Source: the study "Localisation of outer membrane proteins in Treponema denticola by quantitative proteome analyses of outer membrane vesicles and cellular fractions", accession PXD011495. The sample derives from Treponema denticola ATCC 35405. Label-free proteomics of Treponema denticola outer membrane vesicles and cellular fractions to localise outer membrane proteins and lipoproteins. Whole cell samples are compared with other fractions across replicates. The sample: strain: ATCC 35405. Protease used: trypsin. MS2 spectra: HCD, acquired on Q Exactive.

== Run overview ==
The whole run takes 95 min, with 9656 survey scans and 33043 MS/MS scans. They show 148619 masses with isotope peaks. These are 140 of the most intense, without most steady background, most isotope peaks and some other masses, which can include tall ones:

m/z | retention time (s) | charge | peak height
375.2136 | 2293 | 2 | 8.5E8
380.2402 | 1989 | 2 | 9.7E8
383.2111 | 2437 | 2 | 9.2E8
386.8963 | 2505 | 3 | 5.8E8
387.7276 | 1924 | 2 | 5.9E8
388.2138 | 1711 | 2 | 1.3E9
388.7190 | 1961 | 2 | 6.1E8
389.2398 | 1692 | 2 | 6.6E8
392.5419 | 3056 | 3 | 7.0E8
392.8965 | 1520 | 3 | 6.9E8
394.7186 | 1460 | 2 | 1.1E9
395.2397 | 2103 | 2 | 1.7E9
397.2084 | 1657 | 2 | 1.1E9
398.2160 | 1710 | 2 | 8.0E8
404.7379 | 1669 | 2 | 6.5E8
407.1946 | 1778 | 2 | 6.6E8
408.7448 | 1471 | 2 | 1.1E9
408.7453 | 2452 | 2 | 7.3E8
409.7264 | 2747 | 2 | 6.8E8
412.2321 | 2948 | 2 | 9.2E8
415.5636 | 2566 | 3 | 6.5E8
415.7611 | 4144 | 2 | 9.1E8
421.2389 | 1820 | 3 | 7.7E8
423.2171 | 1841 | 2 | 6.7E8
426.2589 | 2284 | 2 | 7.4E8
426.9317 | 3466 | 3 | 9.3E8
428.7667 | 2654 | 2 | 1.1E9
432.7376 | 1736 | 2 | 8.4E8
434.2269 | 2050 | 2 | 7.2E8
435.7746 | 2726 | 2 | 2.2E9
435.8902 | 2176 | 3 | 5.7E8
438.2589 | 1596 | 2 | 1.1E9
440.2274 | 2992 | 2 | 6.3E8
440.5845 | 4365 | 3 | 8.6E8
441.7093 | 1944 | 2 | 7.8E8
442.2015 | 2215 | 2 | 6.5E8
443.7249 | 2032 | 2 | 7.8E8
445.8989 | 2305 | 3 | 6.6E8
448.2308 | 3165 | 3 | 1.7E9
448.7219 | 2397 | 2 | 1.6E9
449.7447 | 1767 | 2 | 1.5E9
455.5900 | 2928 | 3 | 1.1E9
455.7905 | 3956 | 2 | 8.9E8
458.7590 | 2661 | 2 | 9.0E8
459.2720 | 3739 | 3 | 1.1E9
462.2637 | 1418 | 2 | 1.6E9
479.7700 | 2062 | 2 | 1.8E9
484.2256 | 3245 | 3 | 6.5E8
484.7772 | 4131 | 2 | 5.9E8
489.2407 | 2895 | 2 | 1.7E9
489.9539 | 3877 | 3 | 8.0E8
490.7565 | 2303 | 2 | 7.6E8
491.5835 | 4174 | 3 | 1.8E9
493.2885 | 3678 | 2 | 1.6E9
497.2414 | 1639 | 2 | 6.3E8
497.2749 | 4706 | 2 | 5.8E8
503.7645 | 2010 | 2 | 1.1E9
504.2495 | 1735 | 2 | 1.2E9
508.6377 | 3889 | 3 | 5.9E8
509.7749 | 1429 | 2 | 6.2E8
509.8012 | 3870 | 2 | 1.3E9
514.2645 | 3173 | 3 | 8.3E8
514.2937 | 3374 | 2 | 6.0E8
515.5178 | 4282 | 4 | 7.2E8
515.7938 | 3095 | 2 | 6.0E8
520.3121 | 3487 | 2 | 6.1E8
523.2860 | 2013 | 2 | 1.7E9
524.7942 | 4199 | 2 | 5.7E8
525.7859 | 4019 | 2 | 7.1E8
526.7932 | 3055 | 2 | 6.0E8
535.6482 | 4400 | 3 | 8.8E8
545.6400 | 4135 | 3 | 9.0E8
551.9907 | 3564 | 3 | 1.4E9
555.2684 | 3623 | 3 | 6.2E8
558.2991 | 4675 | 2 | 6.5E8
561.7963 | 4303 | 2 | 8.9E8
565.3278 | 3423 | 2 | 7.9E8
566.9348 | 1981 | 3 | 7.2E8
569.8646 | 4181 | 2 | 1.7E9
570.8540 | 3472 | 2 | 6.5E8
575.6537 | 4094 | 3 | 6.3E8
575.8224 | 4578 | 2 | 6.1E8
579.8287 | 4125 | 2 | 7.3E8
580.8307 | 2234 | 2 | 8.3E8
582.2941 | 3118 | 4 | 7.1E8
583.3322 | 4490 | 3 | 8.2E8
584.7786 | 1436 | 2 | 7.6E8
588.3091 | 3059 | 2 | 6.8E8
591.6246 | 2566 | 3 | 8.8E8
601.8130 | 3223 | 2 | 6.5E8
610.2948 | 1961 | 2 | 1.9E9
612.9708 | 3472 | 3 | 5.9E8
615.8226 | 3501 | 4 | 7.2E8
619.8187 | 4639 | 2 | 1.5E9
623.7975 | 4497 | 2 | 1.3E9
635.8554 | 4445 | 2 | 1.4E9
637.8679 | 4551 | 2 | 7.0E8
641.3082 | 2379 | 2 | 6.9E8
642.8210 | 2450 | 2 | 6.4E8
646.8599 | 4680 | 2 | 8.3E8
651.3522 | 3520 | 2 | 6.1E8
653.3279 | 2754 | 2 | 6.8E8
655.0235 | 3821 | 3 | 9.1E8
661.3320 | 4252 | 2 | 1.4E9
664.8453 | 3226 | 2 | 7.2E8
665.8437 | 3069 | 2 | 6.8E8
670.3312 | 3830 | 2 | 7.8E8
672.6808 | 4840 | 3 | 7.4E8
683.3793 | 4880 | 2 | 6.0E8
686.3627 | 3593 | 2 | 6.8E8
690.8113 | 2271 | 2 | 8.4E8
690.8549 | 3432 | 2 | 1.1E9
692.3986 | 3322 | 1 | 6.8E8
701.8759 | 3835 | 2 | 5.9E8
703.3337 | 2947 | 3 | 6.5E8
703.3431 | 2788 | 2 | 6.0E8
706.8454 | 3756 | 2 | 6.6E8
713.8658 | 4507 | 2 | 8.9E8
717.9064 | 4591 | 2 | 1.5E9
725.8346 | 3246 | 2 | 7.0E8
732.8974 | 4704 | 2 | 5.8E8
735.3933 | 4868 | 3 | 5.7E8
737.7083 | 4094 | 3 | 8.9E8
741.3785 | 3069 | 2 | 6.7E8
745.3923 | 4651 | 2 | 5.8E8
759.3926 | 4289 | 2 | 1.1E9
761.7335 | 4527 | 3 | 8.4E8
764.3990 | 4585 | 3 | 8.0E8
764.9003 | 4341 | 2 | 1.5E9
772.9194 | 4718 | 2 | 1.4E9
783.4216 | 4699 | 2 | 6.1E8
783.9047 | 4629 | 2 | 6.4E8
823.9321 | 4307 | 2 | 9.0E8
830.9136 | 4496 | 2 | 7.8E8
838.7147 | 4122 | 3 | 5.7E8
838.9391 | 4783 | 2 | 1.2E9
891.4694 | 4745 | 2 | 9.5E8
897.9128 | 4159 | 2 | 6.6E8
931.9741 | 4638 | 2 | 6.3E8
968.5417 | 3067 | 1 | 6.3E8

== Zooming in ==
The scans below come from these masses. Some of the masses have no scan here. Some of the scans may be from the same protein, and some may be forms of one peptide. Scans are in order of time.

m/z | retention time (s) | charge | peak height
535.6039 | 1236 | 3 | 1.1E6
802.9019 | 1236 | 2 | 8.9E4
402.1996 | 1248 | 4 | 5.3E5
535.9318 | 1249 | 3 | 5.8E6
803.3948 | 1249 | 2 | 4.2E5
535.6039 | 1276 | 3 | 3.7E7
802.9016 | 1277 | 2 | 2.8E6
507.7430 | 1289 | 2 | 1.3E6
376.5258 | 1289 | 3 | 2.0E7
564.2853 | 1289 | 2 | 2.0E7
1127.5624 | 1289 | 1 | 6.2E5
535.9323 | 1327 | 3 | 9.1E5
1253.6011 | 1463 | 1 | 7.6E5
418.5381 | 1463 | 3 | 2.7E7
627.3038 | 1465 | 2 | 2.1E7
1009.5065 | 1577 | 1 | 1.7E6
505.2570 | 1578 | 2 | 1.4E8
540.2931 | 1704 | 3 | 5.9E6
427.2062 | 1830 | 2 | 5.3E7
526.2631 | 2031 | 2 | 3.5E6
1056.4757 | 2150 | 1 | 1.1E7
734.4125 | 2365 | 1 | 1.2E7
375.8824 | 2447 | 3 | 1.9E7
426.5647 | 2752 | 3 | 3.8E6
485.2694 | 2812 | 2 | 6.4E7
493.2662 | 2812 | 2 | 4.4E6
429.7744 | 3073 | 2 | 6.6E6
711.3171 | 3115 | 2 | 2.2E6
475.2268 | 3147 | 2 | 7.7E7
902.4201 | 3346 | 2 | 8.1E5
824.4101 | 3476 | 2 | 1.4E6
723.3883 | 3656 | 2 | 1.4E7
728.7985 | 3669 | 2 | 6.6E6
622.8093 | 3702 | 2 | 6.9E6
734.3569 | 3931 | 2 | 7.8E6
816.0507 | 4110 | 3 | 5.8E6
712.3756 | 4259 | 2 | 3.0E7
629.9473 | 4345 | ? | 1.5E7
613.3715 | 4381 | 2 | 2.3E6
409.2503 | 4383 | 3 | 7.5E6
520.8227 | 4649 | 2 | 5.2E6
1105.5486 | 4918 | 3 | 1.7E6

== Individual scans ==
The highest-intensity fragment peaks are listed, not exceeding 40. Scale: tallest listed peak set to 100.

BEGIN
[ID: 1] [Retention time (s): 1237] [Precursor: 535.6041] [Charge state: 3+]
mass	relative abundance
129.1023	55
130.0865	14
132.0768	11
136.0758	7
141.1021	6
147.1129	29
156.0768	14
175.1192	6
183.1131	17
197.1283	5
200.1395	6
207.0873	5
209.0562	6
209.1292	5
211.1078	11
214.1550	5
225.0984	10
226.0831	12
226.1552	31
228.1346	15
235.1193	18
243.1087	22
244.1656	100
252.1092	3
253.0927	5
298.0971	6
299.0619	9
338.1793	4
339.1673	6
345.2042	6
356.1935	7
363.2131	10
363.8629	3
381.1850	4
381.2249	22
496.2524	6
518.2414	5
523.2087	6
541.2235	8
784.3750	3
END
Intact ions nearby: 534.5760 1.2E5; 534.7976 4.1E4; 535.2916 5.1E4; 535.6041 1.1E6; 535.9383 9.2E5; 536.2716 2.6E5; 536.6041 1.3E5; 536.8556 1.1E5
Match: INQLTNHC(+57.02)KDHPK (confident)
From: Small ribosomal subunit protein uS15 (rpsO, Q73NW2)
What each peak is:
y1-H2O	129.10
y1-NH3	130.09
y1	147.11
a2	200.14
b2-NH3	211.11
int. DH-CO	225.10
y2-H2O	226.16
b2	228.13
int. HP	235.12
int. NQ	243.11
y2	244.17
int. NH	252.11
int. DH	253.09
int. HC(+57.02)	298.10
b3-H2O	338.18
b3-NH3	339.17
b3	356.19
y3-H2O	363.21
y3	381.22
y4	496.25
y8(2+)	518.24
y6	784.38

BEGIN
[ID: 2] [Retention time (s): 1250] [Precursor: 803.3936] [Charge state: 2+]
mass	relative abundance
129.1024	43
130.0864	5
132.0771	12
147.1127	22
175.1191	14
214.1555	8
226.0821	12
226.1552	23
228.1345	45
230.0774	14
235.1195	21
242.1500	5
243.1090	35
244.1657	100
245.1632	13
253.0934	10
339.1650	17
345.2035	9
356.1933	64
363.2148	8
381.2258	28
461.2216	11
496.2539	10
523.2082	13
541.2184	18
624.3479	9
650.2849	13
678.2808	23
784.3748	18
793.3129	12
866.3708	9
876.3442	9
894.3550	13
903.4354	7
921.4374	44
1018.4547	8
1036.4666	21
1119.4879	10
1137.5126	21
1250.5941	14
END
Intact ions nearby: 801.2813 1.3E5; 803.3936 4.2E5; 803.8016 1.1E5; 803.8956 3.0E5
Relative to scan 1, the neutral mass is about 0.98 Da heavier. Recurring here: that scan's b2, b3, y1, y2, y3, y4 and y6.
Match: INQLTN(+0.98)HC(+57.02)KDHPK (confident)
From: Small ribosomal subunit protein uS15 (rpsO, Q73NW2)
What each peak is:
y1-H2O	129.10
y1-NH3	130.09
y1	147.11
int. QL-CO	214.16
y2-H2O	226.16
b2	228.13
int. HP	235.12
int. QL	242.15
int. NQ	243.11
y2	244.17
int. N(+0.98)H	253.09
b3-NH3	339.17
b3	356.19
y3-H2O	363.21
y3	381.23
y7(2+)	461.22
y4	496.25
int. N(+0.98)HC(+57.02)K	541.22
y5	624.35
y6	784.37
y7	921.44
y8-H2O	1018.45
y8	1036.47
y9	1137.51
y10	1250.59

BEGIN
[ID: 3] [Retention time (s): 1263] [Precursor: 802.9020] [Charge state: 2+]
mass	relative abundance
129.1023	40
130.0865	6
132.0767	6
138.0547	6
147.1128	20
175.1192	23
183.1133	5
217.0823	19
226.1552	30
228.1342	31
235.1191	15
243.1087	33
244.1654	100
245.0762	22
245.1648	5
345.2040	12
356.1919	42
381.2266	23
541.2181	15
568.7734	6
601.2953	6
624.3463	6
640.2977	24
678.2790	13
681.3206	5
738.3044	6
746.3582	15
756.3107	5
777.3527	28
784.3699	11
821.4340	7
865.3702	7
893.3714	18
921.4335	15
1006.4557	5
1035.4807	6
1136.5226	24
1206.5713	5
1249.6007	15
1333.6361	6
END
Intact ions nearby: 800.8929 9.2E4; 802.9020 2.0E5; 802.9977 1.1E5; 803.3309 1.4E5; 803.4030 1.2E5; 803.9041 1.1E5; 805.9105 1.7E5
Same neutral mass as scan 1, at another charge and at about the same time. Shared peaks include scan 1's b2, b3, y1, y2, y3 and y6.
Match: INQLTNHC(+57.02)KDHPK (confident)
From: Small ribosomal subunit protein uS15 (rpsO, Q73NW2)
What each peak is:
y1-H2O	129.10
y1-NH3	130.09
y1	147.11
y2-H2O	226.16
b2	228.13
int. HP	235.12
int. NQ	243.11
y2	244.17
b3	356.19
y3	381.23
int. HC(+57.02)KD	541.22
y9(2+)	568.77
y5	624.35
b11(2+)	681.32
y12(2+)	746.36
y6	784.37
b7	821.43
y7	921.43
y8	1035.48
y9	1136.52
b10-H2O	1206.57
y10	1249.60

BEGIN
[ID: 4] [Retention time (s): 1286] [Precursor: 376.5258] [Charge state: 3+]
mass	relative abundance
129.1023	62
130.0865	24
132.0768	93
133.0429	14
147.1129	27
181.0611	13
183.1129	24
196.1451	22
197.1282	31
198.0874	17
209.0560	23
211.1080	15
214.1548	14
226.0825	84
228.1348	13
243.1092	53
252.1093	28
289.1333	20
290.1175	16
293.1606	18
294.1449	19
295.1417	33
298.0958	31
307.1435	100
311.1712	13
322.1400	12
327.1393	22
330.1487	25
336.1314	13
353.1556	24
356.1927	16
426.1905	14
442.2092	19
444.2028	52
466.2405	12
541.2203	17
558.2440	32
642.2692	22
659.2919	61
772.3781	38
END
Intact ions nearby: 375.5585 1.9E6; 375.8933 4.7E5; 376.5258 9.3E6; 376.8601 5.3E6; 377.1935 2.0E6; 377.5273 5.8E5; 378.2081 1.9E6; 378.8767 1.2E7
Compared with scan 3, the neutral mass is about 477.23 Da lighter. The peaks in common include scan 3's b2, b3 and y1. Shifted by that mass, divided by the ion's charge: scan 3's y6 to 307.14 (y2 here), y7 to 444.20 (y3 here), y8 to 558.24 (y4 here), y9 to 659.29 (y5 here), y9(2+) to 330.15 (y5(2+) here).
Match: INQLTNHC(+57.02)K (confident)
From: Small ribosomal subunit protein uS15 (rpsO, Q73NW2)
What each peak is:
y1-H2O	129.10
y1-NH3	130.09
imm. C(cam)	133.04
y1	147.11
b2-NH3	211.11
b2	228.13
int. NQ	243.11
int. NH	252.11
y2-H2O	289.13
y2-NH3	290.12
int. HC(+57.02)	298.10
y2	307.14
y5(2+)	330.15
int. TNH	353.16
b3	356.19
y3-H2O	426.19
y7-NH3(2+)	442.21
y3	444.20
int. LTNH	466.24
y4-NH3	541.22
y4	558.24
y5-NH3	642.27
y5	659.29
y6	772.38

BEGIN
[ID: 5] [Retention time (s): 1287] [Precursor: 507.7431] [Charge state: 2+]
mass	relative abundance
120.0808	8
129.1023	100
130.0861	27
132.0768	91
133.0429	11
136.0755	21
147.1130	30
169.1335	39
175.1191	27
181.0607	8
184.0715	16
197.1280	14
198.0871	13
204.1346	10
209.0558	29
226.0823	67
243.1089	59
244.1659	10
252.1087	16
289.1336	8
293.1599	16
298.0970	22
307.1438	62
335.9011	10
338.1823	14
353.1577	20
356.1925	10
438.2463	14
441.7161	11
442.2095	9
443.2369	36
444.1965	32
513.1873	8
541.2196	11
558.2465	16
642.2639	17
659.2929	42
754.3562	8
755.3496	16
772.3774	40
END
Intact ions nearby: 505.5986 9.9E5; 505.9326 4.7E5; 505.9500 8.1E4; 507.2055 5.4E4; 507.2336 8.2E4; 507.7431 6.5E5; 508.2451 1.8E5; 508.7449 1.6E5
Relative to scan 4, this peptide measures about 113.08 Da lighter. The two peak together, so the shorter may have broken off the longer in the ion source. Shared peaks include that scan's y1, y2, y4, y5 and y6. Shifted by that mass: scan 4's b3 to 243.11 (b2 here).
Match: NQLTNHC(+57.02)K (confident)
From: Small ribosomal subunit protein uS15 (rpsO, Q73NW2)
What each peak is:
y1-H2O	129.10
y1-NH3	130.09
imm. C(cam)	133.04
y1	147.11
b2-NH3	226.08
b2	243.11
int. NH	252.11
y2-H2O	289.13
int. HC(+57.02)	298.10
y2	307.14
b3-H2O	338.18
int. TNH	353.16
b3	356.19
y7-H2O(2+)	441.72
y7-NH3(2+)	442.21
int. TNHC(+57.02)	513.19
y4-NH3	541.22
y4	558.25
y5-NH3	642.26
y5	659.29
y6-NH3	755.35
y6	772.38

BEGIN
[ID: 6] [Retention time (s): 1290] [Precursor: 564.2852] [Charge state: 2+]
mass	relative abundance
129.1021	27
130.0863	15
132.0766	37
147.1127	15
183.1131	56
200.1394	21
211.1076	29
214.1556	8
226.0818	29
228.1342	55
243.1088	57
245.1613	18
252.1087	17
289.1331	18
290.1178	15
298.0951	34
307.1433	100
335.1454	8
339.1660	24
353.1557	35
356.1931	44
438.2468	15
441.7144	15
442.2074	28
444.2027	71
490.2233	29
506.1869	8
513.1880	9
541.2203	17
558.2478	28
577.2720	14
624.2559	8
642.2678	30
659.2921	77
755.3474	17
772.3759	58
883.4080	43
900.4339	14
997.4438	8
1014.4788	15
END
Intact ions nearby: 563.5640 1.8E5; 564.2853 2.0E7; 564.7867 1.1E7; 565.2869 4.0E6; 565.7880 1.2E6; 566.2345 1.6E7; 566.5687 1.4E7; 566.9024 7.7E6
The same neutral mass as scan 4, at another charge and at about the same time. Recurring here: that scan's b2, b3, y1, y2, y3, y4, y5 and y6.
Match: INQLTNHC(+57.02)K (confident)
From: Small ribosomal subunit protein uS15 (rpsO, Q73NW2)
What each peak is:
y1-H2O	129.10
y1-NH3	130.09
y1	147.11
a2	200.14
b2-NH3	211.11
b2	228.13
int. NQ	243.11
int. NH	252.11
y2-H2O	289.13
y2-NH3	290.12
int. HC(+57.02)	298.10
y2	307.14
int. TNH-H2O	335.15
b3-NH3	339.17
int. TNH	353.16
b3	356.19
y7-H2O(2+)	441.71
y7-NH3(2+)	442.21
y3	444.20
int. TNHC(+57.02)	513.19
y4-NH3	541.22
y4	558.25
y5-NH3	642.27
y5	659.29
y6-NH3	755.35
y6	772.38
y7-NH3	883.41
y7	900.43
y8-NH3	997.44
y8	1014.48

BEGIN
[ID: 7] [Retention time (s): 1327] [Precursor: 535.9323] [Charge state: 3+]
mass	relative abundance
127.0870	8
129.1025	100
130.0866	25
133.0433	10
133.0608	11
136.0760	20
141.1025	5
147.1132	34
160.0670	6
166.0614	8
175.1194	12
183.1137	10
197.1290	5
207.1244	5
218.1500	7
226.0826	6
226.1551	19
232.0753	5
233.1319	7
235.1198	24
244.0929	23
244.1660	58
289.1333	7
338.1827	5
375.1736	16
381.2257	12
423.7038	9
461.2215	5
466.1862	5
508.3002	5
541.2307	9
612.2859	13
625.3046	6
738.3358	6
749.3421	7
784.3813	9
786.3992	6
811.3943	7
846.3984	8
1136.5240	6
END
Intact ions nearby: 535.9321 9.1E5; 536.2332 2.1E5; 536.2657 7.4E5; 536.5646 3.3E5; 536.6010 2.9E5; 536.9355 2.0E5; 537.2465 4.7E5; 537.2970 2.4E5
Same neutral mass as scan 2, at another charge. A modification may sit on another residue here, which would move the fragments between the two sites. Shared peaks include that scan's y1, y2, y3, y6 and y7(2+).
Match: IN(+0.98)QLTNHC(+57.02)KDHPK (probable) / INQ(+0.98)LTNHC(+57.02)KDHPK (unlikely)
These differ only in where the modification sits.
From: Small ribosomal subunit protein uS15 (rpsO, Q73NW2)
What each peak is (first sequence):
y1-H2O	129.10
y1-NH3	130.09
imm. C(cam)	133.04
y1	147.11
y2-H2O	226.16
y2	244.17
y3	381.23
y7(2+)	461.22
y10(2+)	625.30
y12-NH3(2+)	738.34
y6	784.38
y9	1136.52

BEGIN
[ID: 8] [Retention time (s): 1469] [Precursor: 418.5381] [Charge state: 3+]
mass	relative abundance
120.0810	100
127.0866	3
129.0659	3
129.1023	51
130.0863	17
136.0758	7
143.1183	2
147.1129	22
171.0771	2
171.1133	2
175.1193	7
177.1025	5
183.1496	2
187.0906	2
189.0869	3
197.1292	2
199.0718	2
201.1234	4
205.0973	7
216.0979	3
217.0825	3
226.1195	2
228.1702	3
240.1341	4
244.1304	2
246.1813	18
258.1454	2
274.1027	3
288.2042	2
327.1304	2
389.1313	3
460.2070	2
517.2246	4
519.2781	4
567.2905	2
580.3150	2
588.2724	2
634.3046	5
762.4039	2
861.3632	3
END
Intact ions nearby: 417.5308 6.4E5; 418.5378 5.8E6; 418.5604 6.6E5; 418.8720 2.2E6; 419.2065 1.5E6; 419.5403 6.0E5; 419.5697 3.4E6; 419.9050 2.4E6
Match: FGASEKDTGDVK (confident)
From: Small ribosomal subunit protein uS15 (rpsO, Q73NW2)
What each peak is:
imm. F	120.08
int. GA	129.07
y1-H2O	129.10
y1-NH3	130.09
y1	147.11
a2	177.10
int. SE-CO	189.09
int. SE-H2O	199.07
b2	205.10
int. GAS	216.10
int. SE	217.08
y2-H2O	228.17
int. EK-H2O	240.13
int. KD	244.13
y2	246.18
int. EK	258.15
int. DTG	274.10
int. DTGD	389.13
int. SEKD	460.21
y5	519.28
y6	634.30
y7	762.40

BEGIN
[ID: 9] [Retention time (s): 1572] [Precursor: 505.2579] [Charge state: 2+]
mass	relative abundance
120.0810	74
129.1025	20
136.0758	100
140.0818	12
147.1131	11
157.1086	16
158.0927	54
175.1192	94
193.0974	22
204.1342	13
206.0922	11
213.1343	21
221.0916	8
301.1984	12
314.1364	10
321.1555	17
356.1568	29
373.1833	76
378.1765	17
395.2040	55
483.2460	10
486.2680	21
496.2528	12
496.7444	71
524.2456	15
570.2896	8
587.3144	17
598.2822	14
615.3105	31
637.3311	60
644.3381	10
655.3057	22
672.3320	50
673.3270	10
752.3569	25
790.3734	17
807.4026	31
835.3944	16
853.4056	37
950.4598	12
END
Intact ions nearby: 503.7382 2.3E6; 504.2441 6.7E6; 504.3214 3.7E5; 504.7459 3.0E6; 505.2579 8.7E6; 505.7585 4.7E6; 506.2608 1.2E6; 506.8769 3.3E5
Match: RTDIEGYR (confident)
From: Small ribosomal subunit protein uS15 (rpsO, Q73NW2)
What each peak is:
imm. Y	136.08
y1-H2O	157.11
y1-NH3	158.09
y1	175.12
int. GY-CO	193.10
int. GY	221.09
y2-NH3	321.16
b3-NH3	356.16
b3	373.18
y3-NH3	378.18
y3	395.20
b4	486.27
p-H2O(2+)	496.25
p-NH3(2+)	496.74
y4	524.25
a5	587.31
b5-NH3	598.28
b5	615.31
y5	637.33
a6	644.34
b6-NH3	655.31
b6	672.33
y6	752.36
a7	807.40
b7	835.39
y7	853.41

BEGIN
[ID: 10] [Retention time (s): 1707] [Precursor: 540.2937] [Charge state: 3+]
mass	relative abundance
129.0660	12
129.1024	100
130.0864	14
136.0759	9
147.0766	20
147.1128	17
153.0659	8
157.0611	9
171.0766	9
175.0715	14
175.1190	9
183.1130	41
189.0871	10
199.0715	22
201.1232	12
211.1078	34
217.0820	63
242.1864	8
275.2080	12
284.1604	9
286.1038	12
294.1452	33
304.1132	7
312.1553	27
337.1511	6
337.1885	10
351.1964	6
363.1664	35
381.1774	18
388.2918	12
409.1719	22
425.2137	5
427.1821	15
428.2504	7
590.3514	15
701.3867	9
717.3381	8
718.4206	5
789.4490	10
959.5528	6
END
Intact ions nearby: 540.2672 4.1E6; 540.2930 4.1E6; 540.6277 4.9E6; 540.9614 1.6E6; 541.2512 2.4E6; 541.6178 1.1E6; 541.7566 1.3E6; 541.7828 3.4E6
Match: SSEVKEGLAQSDLKK (confident)
From: Glutamyl-tRNA(Gln) amidotransferase subunit C (gatC, Q73Q67)
What each peak is:
y1-H2O	129.10
y1-NH3	130.09
a2	147.08
y1	147.11
b2-H2O	157.06
b2	175.07
y2	275.21
b3-H2O	286.10
b3	304.11
y6-NH3(2+)	351.20
y3	388.29
int. KEGL	428.25
y5	590.35
y6-NH3	701.39
b7	717.34
y7	789.45
y9	959.55

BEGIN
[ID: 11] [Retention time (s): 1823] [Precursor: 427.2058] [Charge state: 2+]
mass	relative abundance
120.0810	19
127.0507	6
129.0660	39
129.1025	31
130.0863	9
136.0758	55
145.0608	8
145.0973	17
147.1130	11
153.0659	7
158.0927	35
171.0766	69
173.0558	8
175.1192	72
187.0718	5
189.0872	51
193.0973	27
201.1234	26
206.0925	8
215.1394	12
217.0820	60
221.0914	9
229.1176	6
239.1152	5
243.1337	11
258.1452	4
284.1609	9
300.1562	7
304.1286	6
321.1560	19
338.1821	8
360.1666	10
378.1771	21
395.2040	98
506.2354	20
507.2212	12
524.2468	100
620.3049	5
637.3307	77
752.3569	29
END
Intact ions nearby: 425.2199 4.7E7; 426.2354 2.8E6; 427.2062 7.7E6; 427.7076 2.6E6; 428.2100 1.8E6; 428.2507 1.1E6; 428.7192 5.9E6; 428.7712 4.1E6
Compared with scan 9, this peptide measures about 156.10 Da lighter. The peaks in common include scan 9's y1, y3, y4, y5 and y6. Shifted by that mass: that scan's b3 to 217.08 (b2 here).
Match: TDIEGYR (confident)
From: Small ribosomal subunit protein uS15 (rpsO, Q73NW2)
What each peak is:
imm. Y	136.08
y1-NH3	158.09
y1	175.12
int. EG	187.07
a2	189.09
int. GY-CO	193.10
int. DI-CO	201.12
int. IE-CO	215.14
b2	217.08
int. GY	221.09
int. DI	229.12
int. IE	243.13
int. IEG	300.16
y2-NH3	321.16
y2	338.18
y3-NH3	378.18
y3	395.20
y4-H2O	506.24
y4-NH3	507.22
y4	524.25
y5-NH3	620.30
y5	637.33
y6	752.36

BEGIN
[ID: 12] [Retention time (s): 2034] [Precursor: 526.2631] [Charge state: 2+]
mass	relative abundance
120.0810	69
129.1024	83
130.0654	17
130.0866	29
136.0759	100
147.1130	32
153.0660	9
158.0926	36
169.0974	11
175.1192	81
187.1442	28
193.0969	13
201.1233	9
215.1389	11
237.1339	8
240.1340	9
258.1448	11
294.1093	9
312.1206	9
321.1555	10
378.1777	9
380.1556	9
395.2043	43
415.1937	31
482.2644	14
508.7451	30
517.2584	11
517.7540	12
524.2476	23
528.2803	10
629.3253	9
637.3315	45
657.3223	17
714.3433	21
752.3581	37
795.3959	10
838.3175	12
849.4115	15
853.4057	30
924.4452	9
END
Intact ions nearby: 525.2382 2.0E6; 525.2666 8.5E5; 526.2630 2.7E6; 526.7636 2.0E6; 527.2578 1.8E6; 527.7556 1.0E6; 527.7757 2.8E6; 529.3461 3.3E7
Compared with scan 9, the neutral mass is about 42.01 Da heavier. Recurring here: that scan's y1, y3, y4, y5, y6 and y7. Shifted by that mass: scan 9's b3 to 415.19, b4 to 528.28, b5 to 657.32, b6 to 714.34.
Match: (+42.01)-RTDIEGYR (probable)
From: Small ribosomal subunit protein uS15 (rpsO, Q73NW2)
What each peak is:
imm. Y	136.08
y1-NH3	158.09
y1	175.12
y2-NH3	321.16
y3-NH3	378.18
y3	395.20
b3	415.19
p-H2O(2+)	517.26
p-NH3(2+)	517.75
y4	524.25
b4	528.28
a5	629.33
y5	637.33
b5	657.32
b6	714.34
y6	752.36
y7	853.41

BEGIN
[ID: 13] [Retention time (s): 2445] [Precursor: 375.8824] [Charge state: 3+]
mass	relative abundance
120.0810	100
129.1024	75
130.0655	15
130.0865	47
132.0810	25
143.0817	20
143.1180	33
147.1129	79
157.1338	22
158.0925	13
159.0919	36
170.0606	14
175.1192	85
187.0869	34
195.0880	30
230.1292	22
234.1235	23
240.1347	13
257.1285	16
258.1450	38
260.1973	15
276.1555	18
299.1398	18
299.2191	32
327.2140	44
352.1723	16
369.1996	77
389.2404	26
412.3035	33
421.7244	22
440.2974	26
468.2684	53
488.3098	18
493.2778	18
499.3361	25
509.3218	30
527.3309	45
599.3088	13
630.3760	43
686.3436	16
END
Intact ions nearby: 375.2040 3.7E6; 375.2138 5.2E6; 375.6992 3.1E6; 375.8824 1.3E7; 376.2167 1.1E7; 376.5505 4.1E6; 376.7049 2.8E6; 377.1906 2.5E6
Match: RGLISMVGHR (confident)
From: Small ribosomal subunit protein uS15 (rpsO, Q73NW2)
What each peak is:
y1-NH3	158.09
y1	175.12
a3	299.22
b3	327.21
y3-NH3	352.17
y3	369.20
a4	412.30
b4	440.30
y4	468.27
a5	499.34
b5-H2O	509.32
b5	527.33
y5	599.31
y6	686.34

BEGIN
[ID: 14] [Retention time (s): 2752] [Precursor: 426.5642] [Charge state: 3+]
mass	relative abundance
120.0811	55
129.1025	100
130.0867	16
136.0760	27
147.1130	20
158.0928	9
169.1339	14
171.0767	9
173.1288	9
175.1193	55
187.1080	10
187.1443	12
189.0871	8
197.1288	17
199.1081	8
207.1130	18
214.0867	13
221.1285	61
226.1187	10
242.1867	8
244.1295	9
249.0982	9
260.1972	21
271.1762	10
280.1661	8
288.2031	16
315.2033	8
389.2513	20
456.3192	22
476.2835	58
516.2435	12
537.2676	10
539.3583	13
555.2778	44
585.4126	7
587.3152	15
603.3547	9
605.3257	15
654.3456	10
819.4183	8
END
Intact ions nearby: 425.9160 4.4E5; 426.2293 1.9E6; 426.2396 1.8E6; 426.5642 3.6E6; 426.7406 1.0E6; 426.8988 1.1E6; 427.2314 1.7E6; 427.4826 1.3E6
Match: no reliable match

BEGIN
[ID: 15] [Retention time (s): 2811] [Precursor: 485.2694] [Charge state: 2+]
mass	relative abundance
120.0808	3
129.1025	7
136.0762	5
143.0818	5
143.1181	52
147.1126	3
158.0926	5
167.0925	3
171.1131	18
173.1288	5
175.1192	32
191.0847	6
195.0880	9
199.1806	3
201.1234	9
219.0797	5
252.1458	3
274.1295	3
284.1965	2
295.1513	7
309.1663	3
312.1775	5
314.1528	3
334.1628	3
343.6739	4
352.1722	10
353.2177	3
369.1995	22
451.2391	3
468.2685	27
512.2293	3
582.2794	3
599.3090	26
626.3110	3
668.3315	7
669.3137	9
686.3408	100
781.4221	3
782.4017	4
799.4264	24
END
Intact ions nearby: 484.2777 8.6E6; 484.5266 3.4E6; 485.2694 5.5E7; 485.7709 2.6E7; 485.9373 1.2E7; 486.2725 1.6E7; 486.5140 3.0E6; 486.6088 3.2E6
Against scan 13, this peptide measures about 156.10 Da lighter. Shared peaks include scan 13's y1, y3, y4, y5 and y6. Moved by the same mass: that scan's b3 to 171.11 (b2 here), b4 to 284.20 (b3 here).
Match: GLISMVGHR (confident)
From: Small ribosomal subunit protein uS15 (rpsO, Q73NW2)
What each peak is:
a2	143.12
y1-NH3	158.09
int. GH-CO	167.09
b2	171.11
int. IS-CO	173.13
y1	175.12
int. SM-CO	191.08
int. GH	195.09
int. IS	201.12
int. SM	219.08
b3	284.20
y2-NH3	295.15
y2	312.18
y6(2+)	343.67
y3-NH3	352.17
b4-H2O	353.22
y3	369.20
y4-NH3	451.24
y4	468.27
y5-NH3	582.28
y5	599.31
y6-H2O	668.33
y6-NH3	669.31
y6	686.34
y7-H2O	781.42
y7-NH3	782.40
y7	799.43

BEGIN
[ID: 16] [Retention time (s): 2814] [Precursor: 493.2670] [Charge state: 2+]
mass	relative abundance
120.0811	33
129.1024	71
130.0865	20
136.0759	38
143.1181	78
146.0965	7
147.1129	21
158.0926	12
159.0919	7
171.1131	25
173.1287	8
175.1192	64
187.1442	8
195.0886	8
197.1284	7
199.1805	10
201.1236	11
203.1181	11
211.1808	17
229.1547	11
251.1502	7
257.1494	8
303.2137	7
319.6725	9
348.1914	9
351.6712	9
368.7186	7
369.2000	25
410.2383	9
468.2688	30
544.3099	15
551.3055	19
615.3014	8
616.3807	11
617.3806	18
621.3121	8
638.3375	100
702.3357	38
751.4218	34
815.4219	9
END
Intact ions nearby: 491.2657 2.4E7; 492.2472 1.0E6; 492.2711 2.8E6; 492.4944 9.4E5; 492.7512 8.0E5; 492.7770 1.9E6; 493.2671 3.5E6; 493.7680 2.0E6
Compared with scan 15, this peptide measures about 16.00 Da heavier. Shared peaks include that scan's b2, y1, y3 and y4. Moved by the same mass, divided by the ion's charge: scan 15's y5 to 615.30, y6 to 702.34, y6(2+) to 351.67, y7 to 815.42.
Match: GLISM(+15.99)VGHR (confident)
From: Small ribosomal subunit protein uS15 (rpsO, Q73NW2)
What each peak is:
a2	143.12
y1-NH3	158.09
b2	171.11
y1	175.12
y6-CH4SO(2+)	319.67
y6(2+)	351.67
y3	369.20
y4	468.27
y5-CH4SO	551.31
y5	615.30
y6-CH4SO	638.34
y6	702.34
y7-CH4SO	751.42
y7	815.42

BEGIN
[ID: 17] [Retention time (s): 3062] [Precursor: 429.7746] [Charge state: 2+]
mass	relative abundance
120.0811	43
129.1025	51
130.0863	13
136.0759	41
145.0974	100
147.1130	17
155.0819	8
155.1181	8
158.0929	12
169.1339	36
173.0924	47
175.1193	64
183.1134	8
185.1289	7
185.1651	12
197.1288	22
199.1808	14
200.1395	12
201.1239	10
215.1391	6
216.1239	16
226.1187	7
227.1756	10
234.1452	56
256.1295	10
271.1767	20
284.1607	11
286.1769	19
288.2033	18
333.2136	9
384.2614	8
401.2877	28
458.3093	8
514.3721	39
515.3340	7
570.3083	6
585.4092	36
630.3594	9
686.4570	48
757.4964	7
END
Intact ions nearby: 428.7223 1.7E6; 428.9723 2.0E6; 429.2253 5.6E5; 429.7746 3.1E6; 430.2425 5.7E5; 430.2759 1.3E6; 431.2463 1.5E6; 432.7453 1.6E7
Match: TATALILR (confident)
From: Galactokinase, putative (TDE_2298, Q73KC0)
What each peak is:
a2	145.10
b2-H2O	155.08
y1-NH3	158.09
b2	173.09
y1	175.12
int. AL	185.13
int. LI-CO	199.18
int. LI	227.18
b3-H2O	256.13
y2-NH3	271.18
int. TAL	286.18
y2	288.20
y3-NH3	384.26
y3	401.29
y4	514.37
y5	585.41
y6	686.46
y7	757.50

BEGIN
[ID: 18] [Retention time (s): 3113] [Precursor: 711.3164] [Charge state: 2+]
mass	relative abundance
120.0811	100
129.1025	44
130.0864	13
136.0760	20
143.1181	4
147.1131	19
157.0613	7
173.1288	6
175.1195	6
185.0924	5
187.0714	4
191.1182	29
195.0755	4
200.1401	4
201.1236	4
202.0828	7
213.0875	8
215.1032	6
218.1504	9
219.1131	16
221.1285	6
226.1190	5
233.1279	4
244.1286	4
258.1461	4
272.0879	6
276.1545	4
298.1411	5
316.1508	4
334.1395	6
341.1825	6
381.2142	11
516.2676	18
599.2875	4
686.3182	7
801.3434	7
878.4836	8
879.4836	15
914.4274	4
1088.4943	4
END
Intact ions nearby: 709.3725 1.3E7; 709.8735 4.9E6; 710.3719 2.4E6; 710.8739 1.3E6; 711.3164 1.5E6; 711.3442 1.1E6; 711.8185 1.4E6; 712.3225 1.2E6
Match: FADSSLDSSMYAK (confident)
From: Glutamyl-tRNA(Gln) amidotransferase subunit C (gatC, Q73Q67)
What each peak is:
imm. F	120.08
y1-H2O	129.10
y1-NH3	130.09
imm. Y	136.08
y1	147.11
int. AD	187.07
a2	191.12
y2-H2O	200.14
y2-NH3	201.12
y2	218.15
b2	219.11
int. SLD-H2O	298.14
int. SLD	316.15
b3	334.14
y3	381.21
y5	599.29
y6	686.32
y7	801.34
y8	914.43
y10	1088.49

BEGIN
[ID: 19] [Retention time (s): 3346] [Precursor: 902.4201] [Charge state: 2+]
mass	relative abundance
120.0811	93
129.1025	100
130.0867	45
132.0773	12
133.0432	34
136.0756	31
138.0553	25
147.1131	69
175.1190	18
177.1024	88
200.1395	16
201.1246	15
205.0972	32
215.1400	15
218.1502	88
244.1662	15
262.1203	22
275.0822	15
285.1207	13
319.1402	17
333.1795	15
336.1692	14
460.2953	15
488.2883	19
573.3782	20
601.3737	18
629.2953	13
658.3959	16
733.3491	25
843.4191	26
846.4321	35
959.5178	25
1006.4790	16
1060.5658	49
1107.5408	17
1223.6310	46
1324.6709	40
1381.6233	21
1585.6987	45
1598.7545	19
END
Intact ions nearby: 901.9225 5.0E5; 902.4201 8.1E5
Match: GFGGC(+57.02)TYTILRDEDAK with an M+1 precursor (probable)
From: Galactokinase, putative (TDE_2298, Q73KC0)
What each peak is:
imm. F	120.08
y1-H2O	129.10
y1-NH3	130.09
imm. C(cam)	133.04
imm. Y	136.08
y1	147.11
a2	177.10
y2-H2O	200.14
y2-NH3	201.12
b2	205.10
int. TI	215.14
y2	218.15
b3	262.12
int. GGC(+57.02)	275.08
b4	319.14
y3	333.18
y6	733.35
y7	846.43
y8	959.52
y9	1060.57
y10	1223.63
y11	1324.67
b14	1585.70
y14	1598.75

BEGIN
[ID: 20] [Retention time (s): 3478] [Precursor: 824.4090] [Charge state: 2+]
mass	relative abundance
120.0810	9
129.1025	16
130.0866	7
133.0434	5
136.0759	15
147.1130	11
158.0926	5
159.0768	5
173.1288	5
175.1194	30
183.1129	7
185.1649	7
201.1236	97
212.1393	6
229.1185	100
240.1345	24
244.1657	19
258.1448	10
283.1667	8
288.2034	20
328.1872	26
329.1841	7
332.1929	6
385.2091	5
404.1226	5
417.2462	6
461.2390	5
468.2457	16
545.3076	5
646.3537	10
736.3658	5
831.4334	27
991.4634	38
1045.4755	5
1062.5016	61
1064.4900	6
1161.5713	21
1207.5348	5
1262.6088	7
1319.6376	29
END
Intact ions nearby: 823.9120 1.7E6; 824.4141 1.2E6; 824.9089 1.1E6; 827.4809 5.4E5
Match: DLVLNQDNFQENAK (probable)
From: Methyl-accepting chemotaxis protein (TDE_0850, Q73PE9)
What each peak is:
imm. F	120.08
y1-H2O	129.10
y1-NH3	130.09
y1	147.11
a2	201.12
b2	229.12
b3	328.19
y3	332.19
y4	461.24
y6	736.37
y10	1207.53

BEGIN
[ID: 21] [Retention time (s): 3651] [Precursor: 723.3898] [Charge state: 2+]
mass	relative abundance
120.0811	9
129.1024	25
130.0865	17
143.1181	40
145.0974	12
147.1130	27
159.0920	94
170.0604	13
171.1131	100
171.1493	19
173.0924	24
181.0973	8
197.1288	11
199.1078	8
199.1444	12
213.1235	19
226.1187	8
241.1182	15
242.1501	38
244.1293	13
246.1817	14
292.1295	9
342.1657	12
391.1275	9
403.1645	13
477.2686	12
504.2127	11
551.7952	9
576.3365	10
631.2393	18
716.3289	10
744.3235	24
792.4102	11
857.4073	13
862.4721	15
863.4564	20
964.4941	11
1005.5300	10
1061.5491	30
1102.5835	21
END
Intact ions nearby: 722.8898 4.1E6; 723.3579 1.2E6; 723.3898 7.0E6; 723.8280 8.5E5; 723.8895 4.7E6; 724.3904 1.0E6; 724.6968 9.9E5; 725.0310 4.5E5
Match: VVWPTASEVGSSVK (confident)
From: Protein translocase subunit SecE (secE, Q73JJ1)
What each peak is:
y1-H2O	129.10
y1-NH3	130.09
y1	147.11
imm. W	159.09
a2	171.15
b2	199.14
int. VGS-H2O	226.12
int. VGS	244.13
y2	246.18
y5	477.27
y6	576.34
y8	792.41
y9	863.46
y10	964.49
y11	1061.55

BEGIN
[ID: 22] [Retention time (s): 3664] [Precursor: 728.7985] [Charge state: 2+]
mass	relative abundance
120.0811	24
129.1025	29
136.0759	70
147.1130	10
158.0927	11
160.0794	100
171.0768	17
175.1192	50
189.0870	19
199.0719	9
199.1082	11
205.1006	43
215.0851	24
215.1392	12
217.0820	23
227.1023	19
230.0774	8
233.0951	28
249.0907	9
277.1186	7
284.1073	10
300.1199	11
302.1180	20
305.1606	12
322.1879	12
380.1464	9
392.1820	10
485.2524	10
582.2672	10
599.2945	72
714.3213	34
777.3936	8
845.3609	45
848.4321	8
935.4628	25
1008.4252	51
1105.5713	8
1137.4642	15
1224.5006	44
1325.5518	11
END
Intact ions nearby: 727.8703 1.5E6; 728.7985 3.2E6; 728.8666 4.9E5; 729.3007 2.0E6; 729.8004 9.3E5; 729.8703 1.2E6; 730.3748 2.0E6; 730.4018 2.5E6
Match: MTSEYMDNYFR (confident)
From: Glutamyl-tRNA(Gln) amidotransferase subunit C (gatC, Q73Q67)
What each peak is:
imm. F	120.08
imm. Y	136.08
y1-NH3	158.09
int. TS-H2O	171.08
y1	175.12
int. TS	189.09
int. SE-H2O	199.07
a2	205.10
b2-H2O	215.09
int. SE	217.08
int. DN	230.08
b2	233.10
b3-H2O	302.12
y2-NH3	305.16
y2	322.19
int. SEY	380.15
y3	485.25
y4-NH3	582.27
y4	599.29
y5	714.32
y6	845.36
y7	1008.43
y8	1137.46
y9	1224.50
y10	1325.55

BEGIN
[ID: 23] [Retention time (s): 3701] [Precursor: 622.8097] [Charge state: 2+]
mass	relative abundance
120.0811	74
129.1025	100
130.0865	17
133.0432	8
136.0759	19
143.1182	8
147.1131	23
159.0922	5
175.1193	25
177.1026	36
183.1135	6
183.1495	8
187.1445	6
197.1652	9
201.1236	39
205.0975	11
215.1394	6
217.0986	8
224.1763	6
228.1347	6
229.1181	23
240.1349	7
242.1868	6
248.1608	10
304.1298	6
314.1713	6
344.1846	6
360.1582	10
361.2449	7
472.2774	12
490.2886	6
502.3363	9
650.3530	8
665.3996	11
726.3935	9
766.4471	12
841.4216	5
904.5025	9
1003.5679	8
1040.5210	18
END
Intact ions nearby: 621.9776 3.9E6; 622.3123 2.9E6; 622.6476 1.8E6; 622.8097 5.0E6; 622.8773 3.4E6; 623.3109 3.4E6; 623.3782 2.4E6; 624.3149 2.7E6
Match: GFGGC(+57.02)TYTILR (confident)
From: Galactokinase, putative (TDE_2298, Q73KC0)
What each peak is:
imm. F	120.08
imm. C(cam)	133.04
imm. Y	136.08
y1	175.12
a2	177.10
b2	205.10
y4	502.34
y5	665.40
y6	766.45
y9	1040.52
Apparently also in the isolation window: KLVTELAELTK (2+, m/z 622.88): y1 147.11, b2 242.19, y2 248.16, y3 361.24, y4 490.29, y8 904.50, y9 1003.57

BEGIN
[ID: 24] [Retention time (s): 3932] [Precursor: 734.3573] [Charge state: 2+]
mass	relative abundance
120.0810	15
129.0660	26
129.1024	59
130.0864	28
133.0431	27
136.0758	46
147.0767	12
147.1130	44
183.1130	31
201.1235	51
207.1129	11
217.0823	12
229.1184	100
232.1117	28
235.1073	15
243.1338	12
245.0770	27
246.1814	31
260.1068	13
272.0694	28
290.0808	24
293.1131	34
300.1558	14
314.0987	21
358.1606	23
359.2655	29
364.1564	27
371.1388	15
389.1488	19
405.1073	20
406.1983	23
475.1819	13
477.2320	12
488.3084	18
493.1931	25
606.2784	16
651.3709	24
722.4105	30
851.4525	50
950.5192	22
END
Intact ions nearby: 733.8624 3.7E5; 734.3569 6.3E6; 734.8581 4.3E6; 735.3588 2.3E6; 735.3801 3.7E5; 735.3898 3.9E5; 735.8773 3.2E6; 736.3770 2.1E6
Match: LDEC(+57.02)VEAYELVK (confident)
From: Galactokinase, putative (TDE_2298, Q73KC0)
What each peak is:
y1-H2O	129.10
y1-NH3	130.09
imm. C(cam)	133.04
imm. Y	136.08
y1	147.11
a2	201.12
int. AY-CO	207.11
int. DE-CO	217.08
b2	229.12
int. C(+57.02)V-CO	232.11
int. AY	235.11
int. EL	243.13
int. DE	245.08
y2	246.18
int. C(+57.02)V	260.11
int. EC(+57.02)-H2O	272.07
int. EC(+57.02)	290.08
int. YE	293.11
int. VEA	300.16
b3	358.16
y3	359.27
int. EC(+57.02)V-H2O	371.14
int. EC(+57.02)V	389.15
int. DEC(+57.02)	405.11
int. YEL	406.20
int. AYEL	477.23
y4	488.31
int. EAYE	493.19
y5	651.37
y6	722.41
y7	851.45
y8	950.52

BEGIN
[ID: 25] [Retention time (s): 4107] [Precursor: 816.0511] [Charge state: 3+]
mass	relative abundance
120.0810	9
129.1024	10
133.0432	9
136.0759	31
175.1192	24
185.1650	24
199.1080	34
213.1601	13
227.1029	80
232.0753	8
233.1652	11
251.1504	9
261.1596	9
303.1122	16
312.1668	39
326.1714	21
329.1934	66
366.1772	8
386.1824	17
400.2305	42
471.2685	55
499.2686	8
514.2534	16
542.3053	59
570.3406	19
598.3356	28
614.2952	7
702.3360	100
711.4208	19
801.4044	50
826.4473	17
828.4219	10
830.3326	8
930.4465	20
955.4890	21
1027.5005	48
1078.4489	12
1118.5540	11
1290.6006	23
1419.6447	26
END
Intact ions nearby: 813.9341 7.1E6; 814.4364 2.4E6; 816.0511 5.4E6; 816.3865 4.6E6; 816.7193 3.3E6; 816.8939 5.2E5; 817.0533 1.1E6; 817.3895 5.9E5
Match: IVTFHIDEYGDEPEVC(+57.02)AAAPGR (confident)
From: Galactokinase, putative (TDE_2298, Q73KC0)
What each peak is:
imm. F	120.08
imm. C(cam)	133.04
imm. Y	136.08
y1	175.12
a2	185.17
int. EP-CO	199.11
b2	213.16
int. EP	227.10
int. C(+57.02)A	232.08
int. HI	251.15
int. C(+57.02)AA	303.11
y3-NH3	312.17
int. PEV	326.17
y3	329.19
int. HID	366.18
int. TFH	386.18
y4	400.23
y5	471.27
int. TFHI	499.27
y10(2+)	514.25
y6	542.31
a5	570.34
b5	598.34
y7	702.34
b6	711.42
y8	801.40
b7	826.45
y9	930.45
b8	955.49
y10	1027.50
b9	1118.55
b11	1290.60
b12	1419.64

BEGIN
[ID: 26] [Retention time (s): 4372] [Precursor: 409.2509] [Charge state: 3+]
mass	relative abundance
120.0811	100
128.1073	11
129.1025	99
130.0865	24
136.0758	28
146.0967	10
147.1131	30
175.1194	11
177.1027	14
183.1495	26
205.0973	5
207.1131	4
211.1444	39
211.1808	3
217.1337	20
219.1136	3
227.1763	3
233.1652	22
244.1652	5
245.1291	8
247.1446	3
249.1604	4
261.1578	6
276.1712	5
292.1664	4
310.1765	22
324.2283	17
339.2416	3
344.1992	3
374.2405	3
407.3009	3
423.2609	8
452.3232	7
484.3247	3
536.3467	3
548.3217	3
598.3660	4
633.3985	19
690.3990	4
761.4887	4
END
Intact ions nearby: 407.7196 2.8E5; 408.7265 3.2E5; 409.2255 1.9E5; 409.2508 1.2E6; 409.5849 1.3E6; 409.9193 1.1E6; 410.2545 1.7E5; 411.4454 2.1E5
Match: IFGFKPLIYK (confident)
From: Galactokinase, putative (TDE_2298, Q73KC0)
What each peak is:
imm. F	120.08
y1-H2O	129.10
y1-NH3	130.09
imm. Y	136.08
y1	147.11
int. FG-CO	177.10
int. PL-CO	183.15
int. FG	205.10
int. PL	211.14
int. LI	227.18
a2	233.17
b2	261.16
int. FK	276.17
y2-H2O	292.17
y2	310.18
int. PLI	324.23
int. KPL	339.24
y3	423.26
int. KPLI	452.32
y4	536.35
y9-NH3(2+)	548.32
y5	633.40
b6	690.40
y6	761.49

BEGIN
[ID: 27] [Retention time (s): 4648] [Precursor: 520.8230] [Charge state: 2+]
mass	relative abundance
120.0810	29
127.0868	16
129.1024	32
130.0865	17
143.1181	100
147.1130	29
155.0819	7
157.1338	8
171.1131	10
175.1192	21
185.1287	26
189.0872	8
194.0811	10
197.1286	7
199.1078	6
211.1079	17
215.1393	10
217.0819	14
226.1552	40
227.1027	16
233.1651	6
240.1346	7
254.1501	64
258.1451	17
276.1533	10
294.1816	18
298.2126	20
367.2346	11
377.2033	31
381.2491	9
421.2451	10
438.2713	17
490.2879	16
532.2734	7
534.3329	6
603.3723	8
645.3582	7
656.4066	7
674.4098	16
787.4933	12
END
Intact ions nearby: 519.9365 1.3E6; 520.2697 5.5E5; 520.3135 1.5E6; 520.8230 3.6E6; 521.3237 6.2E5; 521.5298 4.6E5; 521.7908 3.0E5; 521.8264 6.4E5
Match: (+26.02)-VQIALLTEK (probable)
From: Small ribosomal subunit protein uS15 (rpsO, Q73NW2)
What each peak is:
y1-H2O	129.10
y1-NH3	130.09
y1	147.11
int. IA-CO	157.13
int. IA	185.13
int. LT-H2O	197.13
int. LT	215.14
a2	226.16
b2	254.15
y2-H2O	258.15
y2	276.15
int. IAL	298.21
b3	367.23
y3	377.20
b4-NH3	421.25
b4	438.27
y4	490.29
b5-NH3	534.33
y5	603.37
y6	674.41
y7	787.49

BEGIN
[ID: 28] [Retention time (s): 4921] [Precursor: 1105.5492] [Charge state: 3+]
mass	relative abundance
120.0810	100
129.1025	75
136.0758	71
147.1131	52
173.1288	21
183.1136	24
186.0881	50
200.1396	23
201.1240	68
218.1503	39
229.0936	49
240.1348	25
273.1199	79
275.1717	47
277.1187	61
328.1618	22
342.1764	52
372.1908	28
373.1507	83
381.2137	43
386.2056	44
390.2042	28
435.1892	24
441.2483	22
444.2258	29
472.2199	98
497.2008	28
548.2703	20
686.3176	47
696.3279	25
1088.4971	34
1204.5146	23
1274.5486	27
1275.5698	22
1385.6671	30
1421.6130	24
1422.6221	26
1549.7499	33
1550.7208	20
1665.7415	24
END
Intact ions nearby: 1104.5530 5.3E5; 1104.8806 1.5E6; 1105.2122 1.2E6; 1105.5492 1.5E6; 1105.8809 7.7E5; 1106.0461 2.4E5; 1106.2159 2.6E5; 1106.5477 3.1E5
Match: LSGQVNNLVGYFEILDKFADSSLDSSMYAK with an M+3 precursor (probable)
From: Glutamyl-tRNA(Gln) amidotransferase subunit C (gatC, Q73Q67)
What each peak is:
imm. F	120.08
y1-H2O	129.10
imm. Y	136.08
y1	147.11
a2	173.13
b2-H2O	183.11
int. GQ	186.09
y2-H2O	200.14
b2	201.12
y2	218.15
int. NN	229.09
b3-H2O	240.13
int. SGQ	273.12
int. FE	277.12
int. VNN	328.16
int. QVN	342.18
int. SGQV	372.19
y3	381.21
b4	386.21
int. FEI	390.20
int. VNNL	441.25
int. GYFE	497.20
y6	686.32
b7-NH3	696.33
y10	1088.50
y12	1274.55
y13	1421.61
y13 isotope	1422.62

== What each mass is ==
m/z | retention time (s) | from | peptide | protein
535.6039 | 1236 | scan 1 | INQLTNHC(+57.02)KDHPK | rpsO
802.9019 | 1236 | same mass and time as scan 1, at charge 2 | INQLTNHC(+57.02)KDHPK | rpsO
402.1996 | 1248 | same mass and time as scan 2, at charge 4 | INQLTN(+0.98)HC(+57.02)KDHPK | rpsO
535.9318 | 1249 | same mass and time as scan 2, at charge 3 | INQLTN(+0.98)HC(+57.02)KDHPK | rpsO
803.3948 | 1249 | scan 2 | INQLTN(+0.98)HC(+57.02)KDHPK | rpsO
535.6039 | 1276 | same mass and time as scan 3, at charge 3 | INQLTNHC(+57.02)KDHPK | rpsO
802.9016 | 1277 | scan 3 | INQLTNHC(+57.02)KDHPK | rpsO
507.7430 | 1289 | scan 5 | NQLTNHC(+57.02)K | rpsO
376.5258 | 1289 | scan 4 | INQLTNHC(+57.02)K | rpsO
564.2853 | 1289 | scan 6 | INQLTNHC(+57.02)K | rpsO
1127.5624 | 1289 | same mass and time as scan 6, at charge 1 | INQLTNHC(+57.02)K | rpsO
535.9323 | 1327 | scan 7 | IN(+0.98)QLTNHC(+57.02)KDHPK (site uncertain) | rpsO
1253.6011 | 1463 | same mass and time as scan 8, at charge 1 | FGASEKDTGDVK | rpsO
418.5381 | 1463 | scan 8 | FGASEKDTGDVK | rpsO
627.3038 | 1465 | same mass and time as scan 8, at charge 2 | FGASEKDTGDVK | rpsO
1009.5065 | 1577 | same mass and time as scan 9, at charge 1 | RTDIEGYR | rpsO
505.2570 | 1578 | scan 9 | RTDIEGYR | rpsO
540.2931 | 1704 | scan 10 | SSEVKEGLAQSDLKK | gatC
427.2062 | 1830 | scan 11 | TDIEGYR | rpsO
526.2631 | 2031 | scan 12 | (+42.01)-RTDIEGYR | rpsO
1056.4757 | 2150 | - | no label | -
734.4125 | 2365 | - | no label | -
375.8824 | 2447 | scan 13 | RGLISMVGHR | rpsO
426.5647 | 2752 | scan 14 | no label | -
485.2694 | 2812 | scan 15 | GLISMVGHR | rpsO
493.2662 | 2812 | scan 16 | GLISM(+15.99)VGHR | rpsO
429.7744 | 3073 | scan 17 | TATALILR | Galactokinase, putative (Q73KC0)
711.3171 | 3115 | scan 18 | FADSSLDSSMYAK | gatC
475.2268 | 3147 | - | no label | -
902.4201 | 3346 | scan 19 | GFGGC(+57.02)TYTILRDEDAK with an M+1 precursor | Galactokinase, putative (Q73KC0)
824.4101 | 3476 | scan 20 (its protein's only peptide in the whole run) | DLVLNQDNFQENAK | Methyl-accepting chemotaxis protein (Q73PE9) (rests on one peptide)
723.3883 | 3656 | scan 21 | VVWPTASEVGSSVK | secE
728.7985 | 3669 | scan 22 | MTSEYMDNYFR | gatC
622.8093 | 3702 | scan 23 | GFGGC(+57.02)TYTILR | Galactokinase, putative (Q73KC0)
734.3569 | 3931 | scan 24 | LDEC(+57.02)VEAYELVK | Galactokinase, putative (Q73KC0)
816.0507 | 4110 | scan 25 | IVTFHIDEYGDEPEVC(+57.02)AAAPGR | Galactokinase, putative (Q73KC0)
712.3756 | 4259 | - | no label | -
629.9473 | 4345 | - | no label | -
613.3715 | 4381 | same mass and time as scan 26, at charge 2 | IFGFKPLIYK | Galactokinase, putative (Q73KC0)
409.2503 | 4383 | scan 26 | IFGFKPLIYK | Galactokinase, putative (Q73KC0)
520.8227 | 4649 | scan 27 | (+26.02)-VQIALLTEK | rpsO
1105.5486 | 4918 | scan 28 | LSGQVNNLVGYFEILDKFADSSLDSSMYAK with an M+3 precursor | gatC

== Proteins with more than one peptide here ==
- Scans 1, 2, 3, 4, 5, 6, 7, 8, 9, 11, 12, 13, 15, 16 and 27: 9 peptides of Small ribosomal subunit protein uS15 (rpsO, Q73NW2). These scans cover residues 15-48, 54-63 and 72-79 of its 89 residues.
- Scans 10, 18, 22 and 28: 4 peptides of Glutamyl-tRNA(Gln) amidotransferase subunit C (gatC, Q73Q67). These scans cover residues 32-61 and 69-94 of its 103 residues.
- Scans 17, 19, 23, 24, 25 and 26: 6 peptides of Galactokinase, putative (TDE_2298, Q73KC0). These scans cover residues 4-25, 130-137, 223-234, 338-353 and 365-374 of its 384 residues.